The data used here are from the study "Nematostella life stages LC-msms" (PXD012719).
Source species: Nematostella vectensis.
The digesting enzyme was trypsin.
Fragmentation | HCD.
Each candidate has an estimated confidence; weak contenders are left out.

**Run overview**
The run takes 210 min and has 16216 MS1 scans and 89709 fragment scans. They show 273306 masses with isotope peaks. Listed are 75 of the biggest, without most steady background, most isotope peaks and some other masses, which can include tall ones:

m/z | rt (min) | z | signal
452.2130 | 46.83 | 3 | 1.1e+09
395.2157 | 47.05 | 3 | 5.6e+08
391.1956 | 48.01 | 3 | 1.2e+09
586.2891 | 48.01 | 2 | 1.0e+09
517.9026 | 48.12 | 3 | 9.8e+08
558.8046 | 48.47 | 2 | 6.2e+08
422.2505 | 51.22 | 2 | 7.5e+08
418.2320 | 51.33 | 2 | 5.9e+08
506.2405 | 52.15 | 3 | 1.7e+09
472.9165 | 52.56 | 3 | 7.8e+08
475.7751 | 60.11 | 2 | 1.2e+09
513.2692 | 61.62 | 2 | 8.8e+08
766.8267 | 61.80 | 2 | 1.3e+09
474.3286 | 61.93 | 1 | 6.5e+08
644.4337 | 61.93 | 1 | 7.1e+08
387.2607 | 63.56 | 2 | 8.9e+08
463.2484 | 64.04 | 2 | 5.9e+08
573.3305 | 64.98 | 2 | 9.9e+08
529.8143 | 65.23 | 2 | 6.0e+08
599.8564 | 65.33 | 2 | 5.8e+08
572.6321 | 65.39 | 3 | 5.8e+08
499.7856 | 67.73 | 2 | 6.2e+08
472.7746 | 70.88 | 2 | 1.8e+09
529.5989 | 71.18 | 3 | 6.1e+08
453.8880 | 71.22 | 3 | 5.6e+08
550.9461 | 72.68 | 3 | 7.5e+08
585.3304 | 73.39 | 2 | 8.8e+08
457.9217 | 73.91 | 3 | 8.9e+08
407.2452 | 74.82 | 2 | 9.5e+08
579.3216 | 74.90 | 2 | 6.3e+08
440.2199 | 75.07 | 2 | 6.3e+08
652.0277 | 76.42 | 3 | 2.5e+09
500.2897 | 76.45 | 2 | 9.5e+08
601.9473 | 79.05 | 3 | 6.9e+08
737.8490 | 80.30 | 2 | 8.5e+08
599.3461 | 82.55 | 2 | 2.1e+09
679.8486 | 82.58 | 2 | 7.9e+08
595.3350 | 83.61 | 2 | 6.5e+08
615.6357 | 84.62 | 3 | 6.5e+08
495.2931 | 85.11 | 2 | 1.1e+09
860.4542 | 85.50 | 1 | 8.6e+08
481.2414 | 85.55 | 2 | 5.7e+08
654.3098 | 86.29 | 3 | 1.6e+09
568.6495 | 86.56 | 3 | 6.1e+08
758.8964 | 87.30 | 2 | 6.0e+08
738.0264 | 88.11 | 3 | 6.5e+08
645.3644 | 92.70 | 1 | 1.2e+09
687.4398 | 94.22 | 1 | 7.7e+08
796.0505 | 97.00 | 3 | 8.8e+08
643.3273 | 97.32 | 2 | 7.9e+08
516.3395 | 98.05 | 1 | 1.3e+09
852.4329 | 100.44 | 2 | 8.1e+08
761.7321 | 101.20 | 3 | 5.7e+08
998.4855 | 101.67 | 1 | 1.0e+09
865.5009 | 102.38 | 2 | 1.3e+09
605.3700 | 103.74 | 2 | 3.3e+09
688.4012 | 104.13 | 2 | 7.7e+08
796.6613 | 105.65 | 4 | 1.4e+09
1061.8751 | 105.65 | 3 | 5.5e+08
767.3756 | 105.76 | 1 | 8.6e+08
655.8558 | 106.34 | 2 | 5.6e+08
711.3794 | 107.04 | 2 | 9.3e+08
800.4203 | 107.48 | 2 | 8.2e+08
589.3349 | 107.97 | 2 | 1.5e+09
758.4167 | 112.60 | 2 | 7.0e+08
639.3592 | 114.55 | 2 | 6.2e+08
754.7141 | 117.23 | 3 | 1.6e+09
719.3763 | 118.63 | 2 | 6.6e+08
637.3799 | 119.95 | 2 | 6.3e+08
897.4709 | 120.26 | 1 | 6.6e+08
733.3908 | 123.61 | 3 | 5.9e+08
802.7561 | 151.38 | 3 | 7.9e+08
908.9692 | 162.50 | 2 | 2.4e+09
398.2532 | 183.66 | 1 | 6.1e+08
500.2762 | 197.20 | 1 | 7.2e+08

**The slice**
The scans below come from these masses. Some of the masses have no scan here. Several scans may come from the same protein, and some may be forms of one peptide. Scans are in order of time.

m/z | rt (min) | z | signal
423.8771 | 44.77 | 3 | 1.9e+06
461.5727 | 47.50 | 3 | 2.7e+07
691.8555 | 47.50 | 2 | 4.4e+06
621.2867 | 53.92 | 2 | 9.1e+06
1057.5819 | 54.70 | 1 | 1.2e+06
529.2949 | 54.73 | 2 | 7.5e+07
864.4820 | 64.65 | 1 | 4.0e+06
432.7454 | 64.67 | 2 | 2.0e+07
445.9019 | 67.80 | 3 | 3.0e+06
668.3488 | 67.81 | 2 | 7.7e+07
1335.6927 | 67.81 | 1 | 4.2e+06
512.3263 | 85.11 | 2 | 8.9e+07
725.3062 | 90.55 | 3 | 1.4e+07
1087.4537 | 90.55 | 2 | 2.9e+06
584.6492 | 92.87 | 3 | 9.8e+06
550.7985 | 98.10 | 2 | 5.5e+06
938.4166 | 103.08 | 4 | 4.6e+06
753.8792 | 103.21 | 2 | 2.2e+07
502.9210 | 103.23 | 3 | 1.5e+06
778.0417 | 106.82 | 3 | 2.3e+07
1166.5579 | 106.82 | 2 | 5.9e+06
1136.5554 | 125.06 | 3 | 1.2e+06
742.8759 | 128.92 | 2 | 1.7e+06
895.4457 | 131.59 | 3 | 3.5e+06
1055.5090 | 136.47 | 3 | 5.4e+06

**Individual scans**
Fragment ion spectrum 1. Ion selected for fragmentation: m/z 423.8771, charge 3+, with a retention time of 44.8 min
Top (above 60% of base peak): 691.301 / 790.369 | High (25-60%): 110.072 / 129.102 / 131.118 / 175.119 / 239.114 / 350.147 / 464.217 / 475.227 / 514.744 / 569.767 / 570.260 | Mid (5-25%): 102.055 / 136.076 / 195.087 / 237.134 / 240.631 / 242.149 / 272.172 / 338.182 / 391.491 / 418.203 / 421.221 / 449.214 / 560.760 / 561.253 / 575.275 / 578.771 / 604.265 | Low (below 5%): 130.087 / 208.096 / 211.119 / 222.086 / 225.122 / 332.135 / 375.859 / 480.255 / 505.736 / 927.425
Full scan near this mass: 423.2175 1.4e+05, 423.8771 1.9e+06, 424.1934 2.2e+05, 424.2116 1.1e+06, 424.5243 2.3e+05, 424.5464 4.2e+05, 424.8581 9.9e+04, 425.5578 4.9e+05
Plausible peptides:
1) LQTHVSEGNER (very strong, 99%)
From: alanine transaminase (NEMVEDRAFT_v1g236165, A7T0S1)
Annotation:
* 102.055 = immonium E
* 110.072 = immonium H
* 175.119 = y1
* 211.119 = TH-CO internal
* 225.122 = b2-NH3
* 237.134 = HV internal
* 239.114 = TH internal
* 240.631 = b4++
* 242.149 = b2
* 338.182 = THV internal
* 418.203 = y3
* 464.217 = y8++
* 475.227 = y4
* 480.255 = b4
* 505.736 = y9-H2O++
* 514.744 = y9++
* 569.767 = y10-H2O++
* 570.260 = y10-NH3++
* 578.771 = y10++
* 604.265 = y5
* 691.301 = y6
* 790.369 = y7
* 927.425 = y8

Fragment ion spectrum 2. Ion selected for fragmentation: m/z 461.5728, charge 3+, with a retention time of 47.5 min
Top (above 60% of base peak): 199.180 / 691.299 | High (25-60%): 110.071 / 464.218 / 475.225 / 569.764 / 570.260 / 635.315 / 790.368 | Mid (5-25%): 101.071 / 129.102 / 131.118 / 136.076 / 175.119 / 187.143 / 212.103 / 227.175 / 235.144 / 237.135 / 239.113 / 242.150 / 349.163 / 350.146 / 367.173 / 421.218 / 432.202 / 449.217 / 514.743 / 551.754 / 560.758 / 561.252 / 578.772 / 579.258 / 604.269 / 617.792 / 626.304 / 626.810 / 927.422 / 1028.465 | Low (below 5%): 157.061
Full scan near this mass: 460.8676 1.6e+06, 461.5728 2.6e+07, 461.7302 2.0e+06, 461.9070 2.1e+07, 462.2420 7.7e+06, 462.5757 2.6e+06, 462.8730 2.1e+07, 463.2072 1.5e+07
Compared with scan 1, the neutral mass is about 113.09 Da heavier. Shared peaks include that scan's y4, y5, y6, y7, y8, y8++, y9++ and y10++.
Plausible peptides:
1) LLQTHVSEGNER (very strong, 99%)
From: alanine transaminase (NEMVEDRAFT_v1g236165, A7T0S1)
Annotation:
* 101.071 = immonium Q
* 110.071 = immonium H
* 175.119 = y1
* 199.180 = a2
* 227.175 = b2
* 237.135 = HV internal
* 239.113 = TH internal
* 242.150 = LQ internal
* 349.163 = QTH-H2O internal
* 367.173 = QTH internal
* 464.218 = y8++
* 475.225 = y4
* 514.743 = y9++
* 569.764 = y10-H2O++
* 570.260 = y10-NH3++
* 578.772 = y10++
* 604.269 = y5
* 626.304 = y11-H2O++
* 635.315 = y11++
* 691.299 = y6
* 790.368 = y7
* 927.422 = y8
* 1028.465 = y9

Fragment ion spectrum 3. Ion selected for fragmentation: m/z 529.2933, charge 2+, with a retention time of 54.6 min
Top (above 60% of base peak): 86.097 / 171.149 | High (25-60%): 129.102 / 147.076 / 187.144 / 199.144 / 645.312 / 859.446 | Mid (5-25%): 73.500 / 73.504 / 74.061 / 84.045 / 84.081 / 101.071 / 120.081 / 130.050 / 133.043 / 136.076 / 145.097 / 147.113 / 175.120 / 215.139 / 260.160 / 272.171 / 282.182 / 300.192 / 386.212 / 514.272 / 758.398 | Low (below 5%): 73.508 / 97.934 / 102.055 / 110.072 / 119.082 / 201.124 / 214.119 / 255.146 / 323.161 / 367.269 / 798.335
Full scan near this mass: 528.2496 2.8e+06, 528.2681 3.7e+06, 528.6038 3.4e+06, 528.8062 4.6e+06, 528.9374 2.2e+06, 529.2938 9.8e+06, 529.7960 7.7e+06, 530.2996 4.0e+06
Plausible peptides:
1) VVTIMQNPR (very strong, 99%)
From: Small ribosomal subunit protein uS13 (NEMVEDRAFT_v1g245261, A7SH82)
Annotation:
* 74.061 = immonium T
* 84.045 = immonium Q-NH3
* 86.097 = immonium L/I
* 101.071 = immonium Q
* 171.149 = a2
* 175.120 = y1
* 187.144 = TI-CO internal
* 199.144 = b2
* 201.124 = VT internal
* 215.139 = TI internal
* 255.146 = y2-NH3
* 272.171 = y2
* 282.182 = b3-H2O
* 300.192 = b3
* 323.161 = y5++
* 386.212 = y3
* 514.272 = y4
* 645.312 = y5
* 758.398 = y6
* 859.446 = y7

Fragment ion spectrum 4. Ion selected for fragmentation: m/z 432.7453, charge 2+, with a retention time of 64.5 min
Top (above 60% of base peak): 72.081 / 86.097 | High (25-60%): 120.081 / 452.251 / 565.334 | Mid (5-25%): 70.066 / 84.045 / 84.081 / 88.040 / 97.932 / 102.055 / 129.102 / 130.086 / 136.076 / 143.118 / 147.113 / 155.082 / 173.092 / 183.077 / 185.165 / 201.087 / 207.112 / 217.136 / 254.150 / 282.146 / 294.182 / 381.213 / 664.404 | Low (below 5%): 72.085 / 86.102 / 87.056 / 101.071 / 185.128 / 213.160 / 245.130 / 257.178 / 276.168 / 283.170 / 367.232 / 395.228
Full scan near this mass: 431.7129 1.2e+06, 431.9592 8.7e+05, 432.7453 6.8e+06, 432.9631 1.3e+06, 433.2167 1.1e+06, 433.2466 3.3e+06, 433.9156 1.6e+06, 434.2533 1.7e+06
Plausible peptides:
1) EAVLASFK (very strong, 99%)
From: alanine transaminase (NEMVEDRAFT_v1g236165, A7T0S1)
Annotation:
* 72.081 = immonium V
* 84.045 = immonium E-H2O
* 84.081 = immonium K-NH3
* 86.097 = immonium L/I
* 102.055 = a1
* 120.081 = immonium F
* 129.102 = y1-H2O
* 130.086 = y1-NH3
* 147.113 = y1
* 173.092 = a2
* 183.077 = b2-H2O
* 185.128 = LA internal
* 185.165 = VL-CO internal
* 201.087 = b2
* 213.160 = VL internal
* 276.168 = y2-H2O
* 282.146 = b3-H2O
* 283.170 = y5++
* 294.182 = y2
* 381.213 = y3
* 395.228 = b4-H2O
* 452.251 = y4
* 565.334 = y5
* 664.404 = y6

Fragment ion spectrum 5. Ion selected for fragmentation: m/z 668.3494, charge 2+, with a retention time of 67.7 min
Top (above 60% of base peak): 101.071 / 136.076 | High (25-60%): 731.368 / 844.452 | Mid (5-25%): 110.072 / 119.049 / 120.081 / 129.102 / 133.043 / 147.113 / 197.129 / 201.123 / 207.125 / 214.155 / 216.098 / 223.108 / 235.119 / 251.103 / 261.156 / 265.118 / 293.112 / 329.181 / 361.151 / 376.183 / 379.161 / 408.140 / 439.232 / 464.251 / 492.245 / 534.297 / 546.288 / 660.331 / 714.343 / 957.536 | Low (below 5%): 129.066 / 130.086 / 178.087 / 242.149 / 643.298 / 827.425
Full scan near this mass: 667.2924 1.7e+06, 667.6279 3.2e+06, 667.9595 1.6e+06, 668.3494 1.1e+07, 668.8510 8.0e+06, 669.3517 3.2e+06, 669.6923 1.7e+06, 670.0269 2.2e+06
Plausible peptides:
1) YSQILANGLDNK (very strong, 99%)
From: Small ribosomal subunit protein uS13 (NEMVEDRAFT_v1g245261, A7SH82)
Annotation:
* 101.071 = immonium Q
* 129.102 = y1-H2O
* 130.086 = y1-NH3
* 136.076 = immonium Y
* 147.113 = y1
* 214.155 = QI-CO internal
* 216.098 = SQ internal
* 223.108 = a2
* 242.149 = QI internal
* 251.103 = b2
* 261.156 = y2
* 329.181 = SQI internal
* 361.151 = b3-H2O
* 376.183 = y3
* 379.161 = b3
* 464.251 = a4
* 492.245 = b4
* 534.297 = y10-H2O++
* 546.288 = y5
* 643.298 = y6-NH3
* 660.331 = y6
* 714.343 = y7-NH3
* 731.368 = y7
* 827.425 = y8-NH3
* 844.452 = y8
* 957.536 = y9

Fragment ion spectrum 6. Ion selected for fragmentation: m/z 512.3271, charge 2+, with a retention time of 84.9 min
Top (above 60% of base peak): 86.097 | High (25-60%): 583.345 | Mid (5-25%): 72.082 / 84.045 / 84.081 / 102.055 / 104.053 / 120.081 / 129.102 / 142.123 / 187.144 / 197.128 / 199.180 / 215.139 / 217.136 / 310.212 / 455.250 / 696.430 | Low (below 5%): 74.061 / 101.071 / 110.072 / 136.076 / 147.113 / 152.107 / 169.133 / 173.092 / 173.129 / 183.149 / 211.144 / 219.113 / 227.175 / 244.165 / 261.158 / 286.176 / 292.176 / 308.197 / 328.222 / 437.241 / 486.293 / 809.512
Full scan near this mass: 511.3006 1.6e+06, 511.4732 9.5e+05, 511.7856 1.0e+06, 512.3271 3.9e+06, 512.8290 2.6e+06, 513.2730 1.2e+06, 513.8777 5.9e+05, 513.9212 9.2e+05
Plausible peptides:
1) LTILPPIEK (moderate, 70%)
2) ITIIPPLEK (very weak, 25%)
From: alanine transaminase (NEMVEDRAFT_v1g236165, A7T0S1)
Annotation, assuming the first:
* 74.061 = immonium T
* 84.045 = immonium E-H2O
* 84.081 = immonium K-NH3
* 86.097 = immonium L/I
* 102.055 = immonium E
* 129.102 = y1-H2O
* 147.113 = y1
* 183.149 = LP-CO internal
* 187.144 = a2
* 197.128 = b2-H2O
* 199.180 = IL-CO internal
* 211.144 = LP internal
* 215.139 = b2
* 227.175 = IL internal
* 292.176 = y5++
* 308.197 = LPP internal
* 310.212 = b3-H2O
* 328.222 = b3
* 437.241 = PPIE internal
* 486.293 = y4
* 583.345 = y5
* 696.430 = y6
* 809.512 = y7

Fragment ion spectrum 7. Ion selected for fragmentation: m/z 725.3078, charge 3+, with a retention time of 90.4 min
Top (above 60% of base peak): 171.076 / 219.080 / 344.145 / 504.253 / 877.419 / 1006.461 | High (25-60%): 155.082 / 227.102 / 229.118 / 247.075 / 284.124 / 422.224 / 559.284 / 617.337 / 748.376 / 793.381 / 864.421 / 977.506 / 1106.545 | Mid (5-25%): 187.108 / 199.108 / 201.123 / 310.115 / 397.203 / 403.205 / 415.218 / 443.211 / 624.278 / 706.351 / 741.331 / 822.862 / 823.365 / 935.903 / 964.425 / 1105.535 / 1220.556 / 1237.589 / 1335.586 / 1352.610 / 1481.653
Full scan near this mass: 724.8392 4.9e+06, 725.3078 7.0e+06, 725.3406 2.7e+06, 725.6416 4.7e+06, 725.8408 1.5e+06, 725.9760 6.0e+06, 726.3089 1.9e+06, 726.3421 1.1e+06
Plausible peptides:
1) DMGPEYEDMELASFHSTSK (very strong, 99%)
From: alanine transaminase (NEMVEDRAFT_v1g236165, A7T0S1)
Annotation:
* 219.080 = a2
* 247.075 = b2
* 284.124 = GPE internal
* 422.224 = y4
* 559.284 = y5
* 624.278 = y16+++
* 706.351 = y6
* 741.331 = y13++
* 793.381 = y7
* 822.862 = y14++
* 823.365 = y14++ M+1
* 864.421 = y8
* 935.903 = y16++
* 964.425 = y17++
* 977.506 = y9
* 1106.545 = y10
* 1220.556 = y11-NH3
* 1237.589 = y11
* 1335.586 = y12-NH3
* 1352.610 = y12
* 1481.653 = y13
Probable co-eluting peptide: LDDVEEMLTNNR/2 at m/z 724.84, with b2 229.118, b3 344.145, y3 403.205, b4 443.211, y4 504.253, y5 617.337, y6 748.376, y7 877.419, y8 1006.461, y9 1105.535

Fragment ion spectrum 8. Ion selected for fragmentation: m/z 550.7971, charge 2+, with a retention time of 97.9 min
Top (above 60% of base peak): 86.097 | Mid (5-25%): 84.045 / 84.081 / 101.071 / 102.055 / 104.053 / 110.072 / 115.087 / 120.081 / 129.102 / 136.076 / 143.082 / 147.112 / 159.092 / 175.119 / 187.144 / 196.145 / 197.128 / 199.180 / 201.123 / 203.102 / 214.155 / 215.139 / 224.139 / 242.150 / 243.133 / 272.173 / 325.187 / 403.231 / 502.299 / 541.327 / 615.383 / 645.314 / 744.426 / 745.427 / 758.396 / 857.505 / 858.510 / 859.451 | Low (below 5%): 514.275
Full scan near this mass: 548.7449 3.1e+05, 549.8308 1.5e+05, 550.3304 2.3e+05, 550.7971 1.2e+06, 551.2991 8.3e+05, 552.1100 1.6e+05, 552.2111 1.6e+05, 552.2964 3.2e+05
Compared with scan 3, this peptide measures about 43.01 Da heavier. Recurring here: scan 3's y1, y2, y4, y5, y6 and y7. Shifted by that mass: scan 3's b2 to 242.150.
Plausible peptides:
1) [+43.0058]-VVTIMQNPR (moderate, 80%)
2) something unlisted (very weak, 20%)
From: Small ribosomal subunit protein uS13 (NEMVEDRAFT_v1g245261, A7SH82), if the peptide is right
Annotation:
* 84.045 = immonium Q-NH3
* 86.097 = immonium L/I
* 101.071 = immonium Q
* 104.053 = immonium M
* 115.087 = a1
* 143.082 = b1
* 175.119 = y1
* 187.144 = TI-CO internal
* 197.128 = TI-H2O internal
* 201.123 = VT internal
* 214.155 = a2
* 215.139 = TI internal
* 224.139 = b2-H2O
* 242.150 = b2
* 272.173 = y2
* 325.187 = b3-H2O
* 514.275 = y4
* 645.314 = y5
* 758.396 = y6
* 859.451 = y7

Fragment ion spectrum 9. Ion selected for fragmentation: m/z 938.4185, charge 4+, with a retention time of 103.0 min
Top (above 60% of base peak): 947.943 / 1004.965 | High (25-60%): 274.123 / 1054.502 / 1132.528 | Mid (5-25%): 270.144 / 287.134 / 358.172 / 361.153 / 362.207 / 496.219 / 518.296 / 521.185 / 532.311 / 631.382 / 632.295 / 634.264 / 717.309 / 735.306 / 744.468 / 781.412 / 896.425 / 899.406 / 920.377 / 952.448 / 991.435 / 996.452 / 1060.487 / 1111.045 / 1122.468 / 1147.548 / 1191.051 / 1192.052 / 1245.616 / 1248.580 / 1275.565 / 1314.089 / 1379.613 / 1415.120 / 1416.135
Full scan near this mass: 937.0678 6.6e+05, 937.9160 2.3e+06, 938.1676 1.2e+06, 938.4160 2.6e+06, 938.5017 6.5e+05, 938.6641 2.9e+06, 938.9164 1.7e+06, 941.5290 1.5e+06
Plausible peptides:
1) LC[+57.0215]SC[+57.0215]ITGQAMMDC[+57.0215]LVNPPRPGDESYDEFTKEK picked at isotope +2 (very strong, 99%)
From: alanine transaminase (NEMVEDRAFT_v1g236165, A7T0S1)
Annotation:
* 274.123 = b2
* 287.134 = TGQ internal
* 358.172 = TGQA internal
* 361.153 = b3
* 521.185 = b4
* 632.295 = y16+++
* 634.264 = b5
* 717.309 = b6-H2O
* 735.306 = b6
* 781.412 = y6
* 896.425 = y7
* 899.406 = y15++
* 947.943 = y16++
* 991.435 = b9
* 996.452 = y17-NH3++
* 1004.965 = y17++
* 1054.502 = y18++
* 1111.045 = y19++
* 1122.468 = b10
* 1191.051 = y20++
* 1248.580 = y21++
* 1275.565 = y10
* 1314.089 = y22++
* 1379.613 = y23++
* 1415.120 = y24++

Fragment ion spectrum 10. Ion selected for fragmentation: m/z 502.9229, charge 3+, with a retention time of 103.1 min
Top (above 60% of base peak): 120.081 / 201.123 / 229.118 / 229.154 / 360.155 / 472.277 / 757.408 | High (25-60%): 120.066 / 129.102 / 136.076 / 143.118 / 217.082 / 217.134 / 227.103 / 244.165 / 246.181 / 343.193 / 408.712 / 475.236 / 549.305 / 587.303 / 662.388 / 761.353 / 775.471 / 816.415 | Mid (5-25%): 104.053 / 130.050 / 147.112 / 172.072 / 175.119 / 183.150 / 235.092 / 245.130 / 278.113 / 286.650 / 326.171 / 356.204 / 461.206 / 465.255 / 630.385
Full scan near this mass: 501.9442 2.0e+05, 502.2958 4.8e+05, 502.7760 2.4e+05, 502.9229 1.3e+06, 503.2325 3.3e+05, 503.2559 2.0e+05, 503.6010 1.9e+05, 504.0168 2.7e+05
Plausible peptides:
1) GGYMEIVGLDPEVK (strong, 90%)
From: alanine transaminase (NEMVEDRAFT_v1g236165, A7T0S1)
Annotation:
* 104.053 = immonium M
* 129.102 = y1-H2O
* 136.076 = immonium Y
* 147.112 = y1
* 229.154 = y2-NH3
* 246.181 = y2
* 278.113 = b3
* 326.171 = LDP internal
* 472.277 = y4
* 587.303 = y5
* 757.408 = y7

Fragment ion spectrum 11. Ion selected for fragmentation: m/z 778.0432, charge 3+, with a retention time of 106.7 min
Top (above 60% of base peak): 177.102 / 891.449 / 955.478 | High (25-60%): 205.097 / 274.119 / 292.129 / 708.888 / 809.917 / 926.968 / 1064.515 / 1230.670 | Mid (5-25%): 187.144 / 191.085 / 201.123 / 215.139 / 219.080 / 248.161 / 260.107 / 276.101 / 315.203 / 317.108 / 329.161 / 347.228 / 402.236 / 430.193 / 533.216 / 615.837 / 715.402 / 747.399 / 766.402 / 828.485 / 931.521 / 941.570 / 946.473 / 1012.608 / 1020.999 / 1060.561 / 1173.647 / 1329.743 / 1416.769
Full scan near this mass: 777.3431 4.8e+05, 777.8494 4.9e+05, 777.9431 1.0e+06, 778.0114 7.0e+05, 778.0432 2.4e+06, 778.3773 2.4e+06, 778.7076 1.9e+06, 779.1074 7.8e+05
Plausible peptides:
1) GFSMGAYSDSVGLEAIREDVTK (very strong, 99%)
From: alanine transaminase (NEMVEDRAFT_v1g236165, A7T0S1)
Annotation:
* 177.102 = a2
* 191.085 = SM-CO internal
* 201.123 = VT internal
* 205.097 = b2
* 219.080 = SM internal
* 248.161 = y2
* 260.107 = MGA internal
* 274.119 = b3-H2O
* 276.101 = SMG internal
* 292.129 = b3
* 347.228 = y3
* 533.216 = b6-H2O
* 615.837 = y11++
* 708.888 = y13++
* 747.399 = y6
* 766.402 = y14++
* 809.917 = y15++
* 891.449 = y16++
* 926.968 = y17++
* 931.521 = y8
* 946.473 = y18-H2O++
* 955.478 = y18++
* 1020.999 = y19++
* 1060.561 = y9
* 1064.515 = y20++
* 1173.647 = y10
* 1230.670 = y11
* 1329.743 = y12
* 1416.769 = y13

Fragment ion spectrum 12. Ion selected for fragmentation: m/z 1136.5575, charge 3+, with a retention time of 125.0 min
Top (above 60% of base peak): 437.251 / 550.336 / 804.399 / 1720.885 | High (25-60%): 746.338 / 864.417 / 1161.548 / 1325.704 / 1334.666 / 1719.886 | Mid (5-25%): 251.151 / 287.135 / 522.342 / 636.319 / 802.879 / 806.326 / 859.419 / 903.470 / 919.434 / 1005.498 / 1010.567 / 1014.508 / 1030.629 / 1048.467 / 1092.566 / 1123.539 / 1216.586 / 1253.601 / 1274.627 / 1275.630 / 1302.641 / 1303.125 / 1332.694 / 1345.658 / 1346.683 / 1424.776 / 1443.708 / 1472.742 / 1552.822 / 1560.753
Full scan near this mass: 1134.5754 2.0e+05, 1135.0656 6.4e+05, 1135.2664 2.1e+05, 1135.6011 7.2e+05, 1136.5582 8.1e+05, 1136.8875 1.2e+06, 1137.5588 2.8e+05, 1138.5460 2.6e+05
Plausible peptides:
1) SRGLHPDSFYAMELLEQTGLC[+57.0215]VVPGNGFGQK (strong, 90%)
From: alanine transaminase (NEMVEDRAFT_v1g236165, A7T0S1)
Annotation:
* 287.135 = QTG internal
* 746.338 = b13++
* 802.879 = b14++
* 804.399 = y8
* 859.419 = b15++
* 903.470 = y9
* 1014.508 = y19-H2O++
* 1123.539 = b20++
* 1275.630 = y12
* 1302.641 = b23++
* 1332.694 = y13

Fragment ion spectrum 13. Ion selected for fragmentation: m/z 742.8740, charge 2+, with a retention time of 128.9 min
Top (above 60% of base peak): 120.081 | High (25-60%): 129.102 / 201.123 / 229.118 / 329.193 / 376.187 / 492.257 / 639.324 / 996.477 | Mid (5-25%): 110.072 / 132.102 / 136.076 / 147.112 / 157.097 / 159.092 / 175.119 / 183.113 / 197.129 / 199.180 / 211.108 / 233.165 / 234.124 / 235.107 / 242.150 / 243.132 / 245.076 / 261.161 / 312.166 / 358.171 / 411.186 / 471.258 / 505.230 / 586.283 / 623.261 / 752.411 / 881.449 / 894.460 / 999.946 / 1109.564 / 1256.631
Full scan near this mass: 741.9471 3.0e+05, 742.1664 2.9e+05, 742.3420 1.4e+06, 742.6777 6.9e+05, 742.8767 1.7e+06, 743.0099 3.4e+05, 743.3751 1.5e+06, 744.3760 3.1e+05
Plausible peptides: no reliable match

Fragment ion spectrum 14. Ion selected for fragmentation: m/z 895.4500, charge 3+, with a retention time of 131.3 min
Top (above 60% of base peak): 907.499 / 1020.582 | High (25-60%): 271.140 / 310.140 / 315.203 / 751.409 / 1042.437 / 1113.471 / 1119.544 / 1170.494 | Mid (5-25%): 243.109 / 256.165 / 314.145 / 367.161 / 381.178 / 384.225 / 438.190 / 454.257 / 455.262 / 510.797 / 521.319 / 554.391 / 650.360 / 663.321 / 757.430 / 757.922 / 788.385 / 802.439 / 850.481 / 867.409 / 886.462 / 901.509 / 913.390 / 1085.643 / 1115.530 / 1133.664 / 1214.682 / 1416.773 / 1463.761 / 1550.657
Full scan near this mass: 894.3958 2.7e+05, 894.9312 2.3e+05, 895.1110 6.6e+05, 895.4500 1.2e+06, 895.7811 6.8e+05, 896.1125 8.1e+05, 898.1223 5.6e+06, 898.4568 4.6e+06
Plausible peptides:
1) [+43.0058]-QVLALC[+57.0215]VNPALLDDPSFPSDAKDR (weak, 40%)
2) something unlisted (weak, 60%)
From: alanine transaminase (NEMVEDRAFT_v1g236165, A7T0S1), if the peptide is right
Annotation:
* 271.140 = b2
* 384.225 = b3
* 455.262 = b4
* 788.385 = y7
* 1115.530 = y20++
* 1119.544 = y10

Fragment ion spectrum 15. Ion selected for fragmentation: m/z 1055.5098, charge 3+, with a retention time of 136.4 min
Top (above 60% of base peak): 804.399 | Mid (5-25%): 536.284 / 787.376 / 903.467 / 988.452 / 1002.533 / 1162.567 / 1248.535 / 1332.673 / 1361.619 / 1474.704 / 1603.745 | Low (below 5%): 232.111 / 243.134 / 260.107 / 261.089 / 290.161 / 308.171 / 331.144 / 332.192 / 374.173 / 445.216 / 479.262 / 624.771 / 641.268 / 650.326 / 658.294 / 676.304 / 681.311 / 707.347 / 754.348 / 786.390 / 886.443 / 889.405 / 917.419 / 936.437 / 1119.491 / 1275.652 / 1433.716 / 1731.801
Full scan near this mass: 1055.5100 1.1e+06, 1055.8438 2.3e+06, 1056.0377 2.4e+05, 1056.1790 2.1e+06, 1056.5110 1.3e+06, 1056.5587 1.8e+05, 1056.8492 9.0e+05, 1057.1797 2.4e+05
Relative to scan 12, the neutral mass is about 243.14 Da lighter. The peaks in common include that scan's y8, y9, y12 and y13. Shifted by that mass, divided by the ion's charge: that scan's b13++ to 624.771 (b11++ here), b14++ to 681.311 (b12++ here).
Plausible peptides:
1) GLHPDSFYAMELLEQTGLC[+57.0215]VVPGNGFGQK (very strong, 99%)
From: alanine transaminase (NEMVEDRAFT_v1g236165, A7T0S1)
Annotation:
* 232.111 = C[+57.0215]V-CO internal
* 243.134 = EL internal
* 260.107 = C[+57.0215]V internal
* 261.089 = ME internal
* 290.161 = b3-H2O
* 308.171 = b3
* 331.144 = GLC[+57.0215] internal
* 332.192 = y3
* 374.173 = MEL internal
* 479.262 = y4
* 536.284 = y5
* 624.771 = b11++
* 650.326 = y6
* 681.311 = b12++
* 707.347 = y7
* 754.348 = b7
* 787.376 = y8-NH3
* 804.399 = y8
* 886.443 = y9-NH3
* 903.467 = y9
* 917.419 = b8
* 936.437 = b17-H2O++
* 988.452 = b9
* 1002.533 = y10
* 1119.491 = b10
* 1162.567 = y11
* 1248.535 = b11
* 1275.652 = y12
* 1332.673 = y13
* 1361.619 = b12
* 1433.716 = y14
* 1474.704 = b13
* 1603.745 = b14
* 1731.801 = b15

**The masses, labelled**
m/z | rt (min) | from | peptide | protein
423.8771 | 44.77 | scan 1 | LQTHVSEGNER | alanine transaminase (A7T0S1)
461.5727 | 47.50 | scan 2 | LLQTHVSEGNER | alanine transaminase (A7T0S1)
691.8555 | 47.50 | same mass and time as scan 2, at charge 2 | LLQTHVSEGNER | alanine transaminase (A7T0S1)
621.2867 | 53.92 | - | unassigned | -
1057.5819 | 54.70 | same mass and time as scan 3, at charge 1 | VVTIMQNPR | Small ribosomal subunit protein uS13 (A7SH82)
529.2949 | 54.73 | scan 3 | VVTIMQNPR | Small ribosomal subunit protein uS13 (A7SH82)
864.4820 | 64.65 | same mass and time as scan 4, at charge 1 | EAVLASFK | alanine transaminase (A7T0S1)
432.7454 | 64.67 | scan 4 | EAVLASFK | alanine transaminase (A7T0S1)
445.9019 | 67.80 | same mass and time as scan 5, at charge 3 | YSQILANGLDNK | Small ribosomal subunit protein uS13 (A7SH82)
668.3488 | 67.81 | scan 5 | YSQILANGLDNK | Small ribosomal subunit protein uS13 (A7SH82)
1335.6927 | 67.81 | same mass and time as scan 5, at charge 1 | YSQILANGLDNK | Small ribosomal subunit protein uS13 (A7SH82)
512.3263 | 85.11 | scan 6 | LTILPPIEK (I or L uncertain) | alanine transaminase (A7T0S1)
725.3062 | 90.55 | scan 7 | DMGPEYEDMELASFHSTSK | alanine transaminase (A7T0S1)
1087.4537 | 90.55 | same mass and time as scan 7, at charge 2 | DMGPEYEDMELASFHSTSK | alanine transaminase (A7T0S1)
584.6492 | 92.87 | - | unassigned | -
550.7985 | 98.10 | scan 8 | [+43.0058]-VVTIMQNPR (uncertain) | Small ribosomal subunit protein uS13 (A7SH82), if the peptide is right
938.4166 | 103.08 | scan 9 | LC[+57.0215]SC[+57.0215]ITGQAMMDC[+57.0215]LVNPPRPGDESYDEFTKEK picked at isotope +2 | alanine transaminase (A7T0S1)
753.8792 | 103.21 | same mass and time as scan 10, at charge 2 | GGYMEIVGLDPEVK | alanine transaminase (A7T0S1)
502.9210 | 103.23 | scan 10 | GGYMEIVGLDPEVK | alanine transaminase (A7T0S1)
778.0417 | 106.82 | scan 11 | GFSMGAYSDSVGLEAIREDVTK | alanine transaminase (A7T0S1)
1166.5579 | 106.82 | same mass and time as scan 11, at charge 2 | GFSMGAYSDSVGLEAIREDVTK | alanine transaminase (A7T0S1)
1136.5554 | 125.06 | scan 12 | SRGLHPDSFYAMELLEQTGLC[+57.0215]VVPGNGFGQK | alanine transaminase (A7T0S1)
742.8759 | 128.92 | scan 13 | unassigned | -
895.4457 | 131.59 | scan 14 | [+43.0058]-QVLALC[+57.0215]VNPALLDDPSFPSDAKDR (only a guess) | alanine transaminase (A7T0S1), if the peptide is right
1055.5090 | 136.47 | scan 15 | GLHPDSFYAMELLEQTGLC[+57.0215]VVPGNGFGQK | alanine transaminase (A7T0S1)

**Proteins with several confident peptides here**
- Scans 1, 2, 4, 6, 7, 9, 10, 11, 12 and 15: 10 peptides of alanine transaminase (NEMVEDRAFT_v1g236165, A7T0S1). These scans cover residues 116-137, 168-179, 295-313, 323-336, 347-386, 429-459 and 467-475 of its 496 residues. Scan 14 may belong here too.
- Scans 3 and 5: 2 peptides of Small ribosomal subunit protein uS13 (NEMVEDRAFT_v1g245261, A7SH82). These scans cover residues 67-75 and 95-106 of its 153 residues. Scan 8 may belong here too.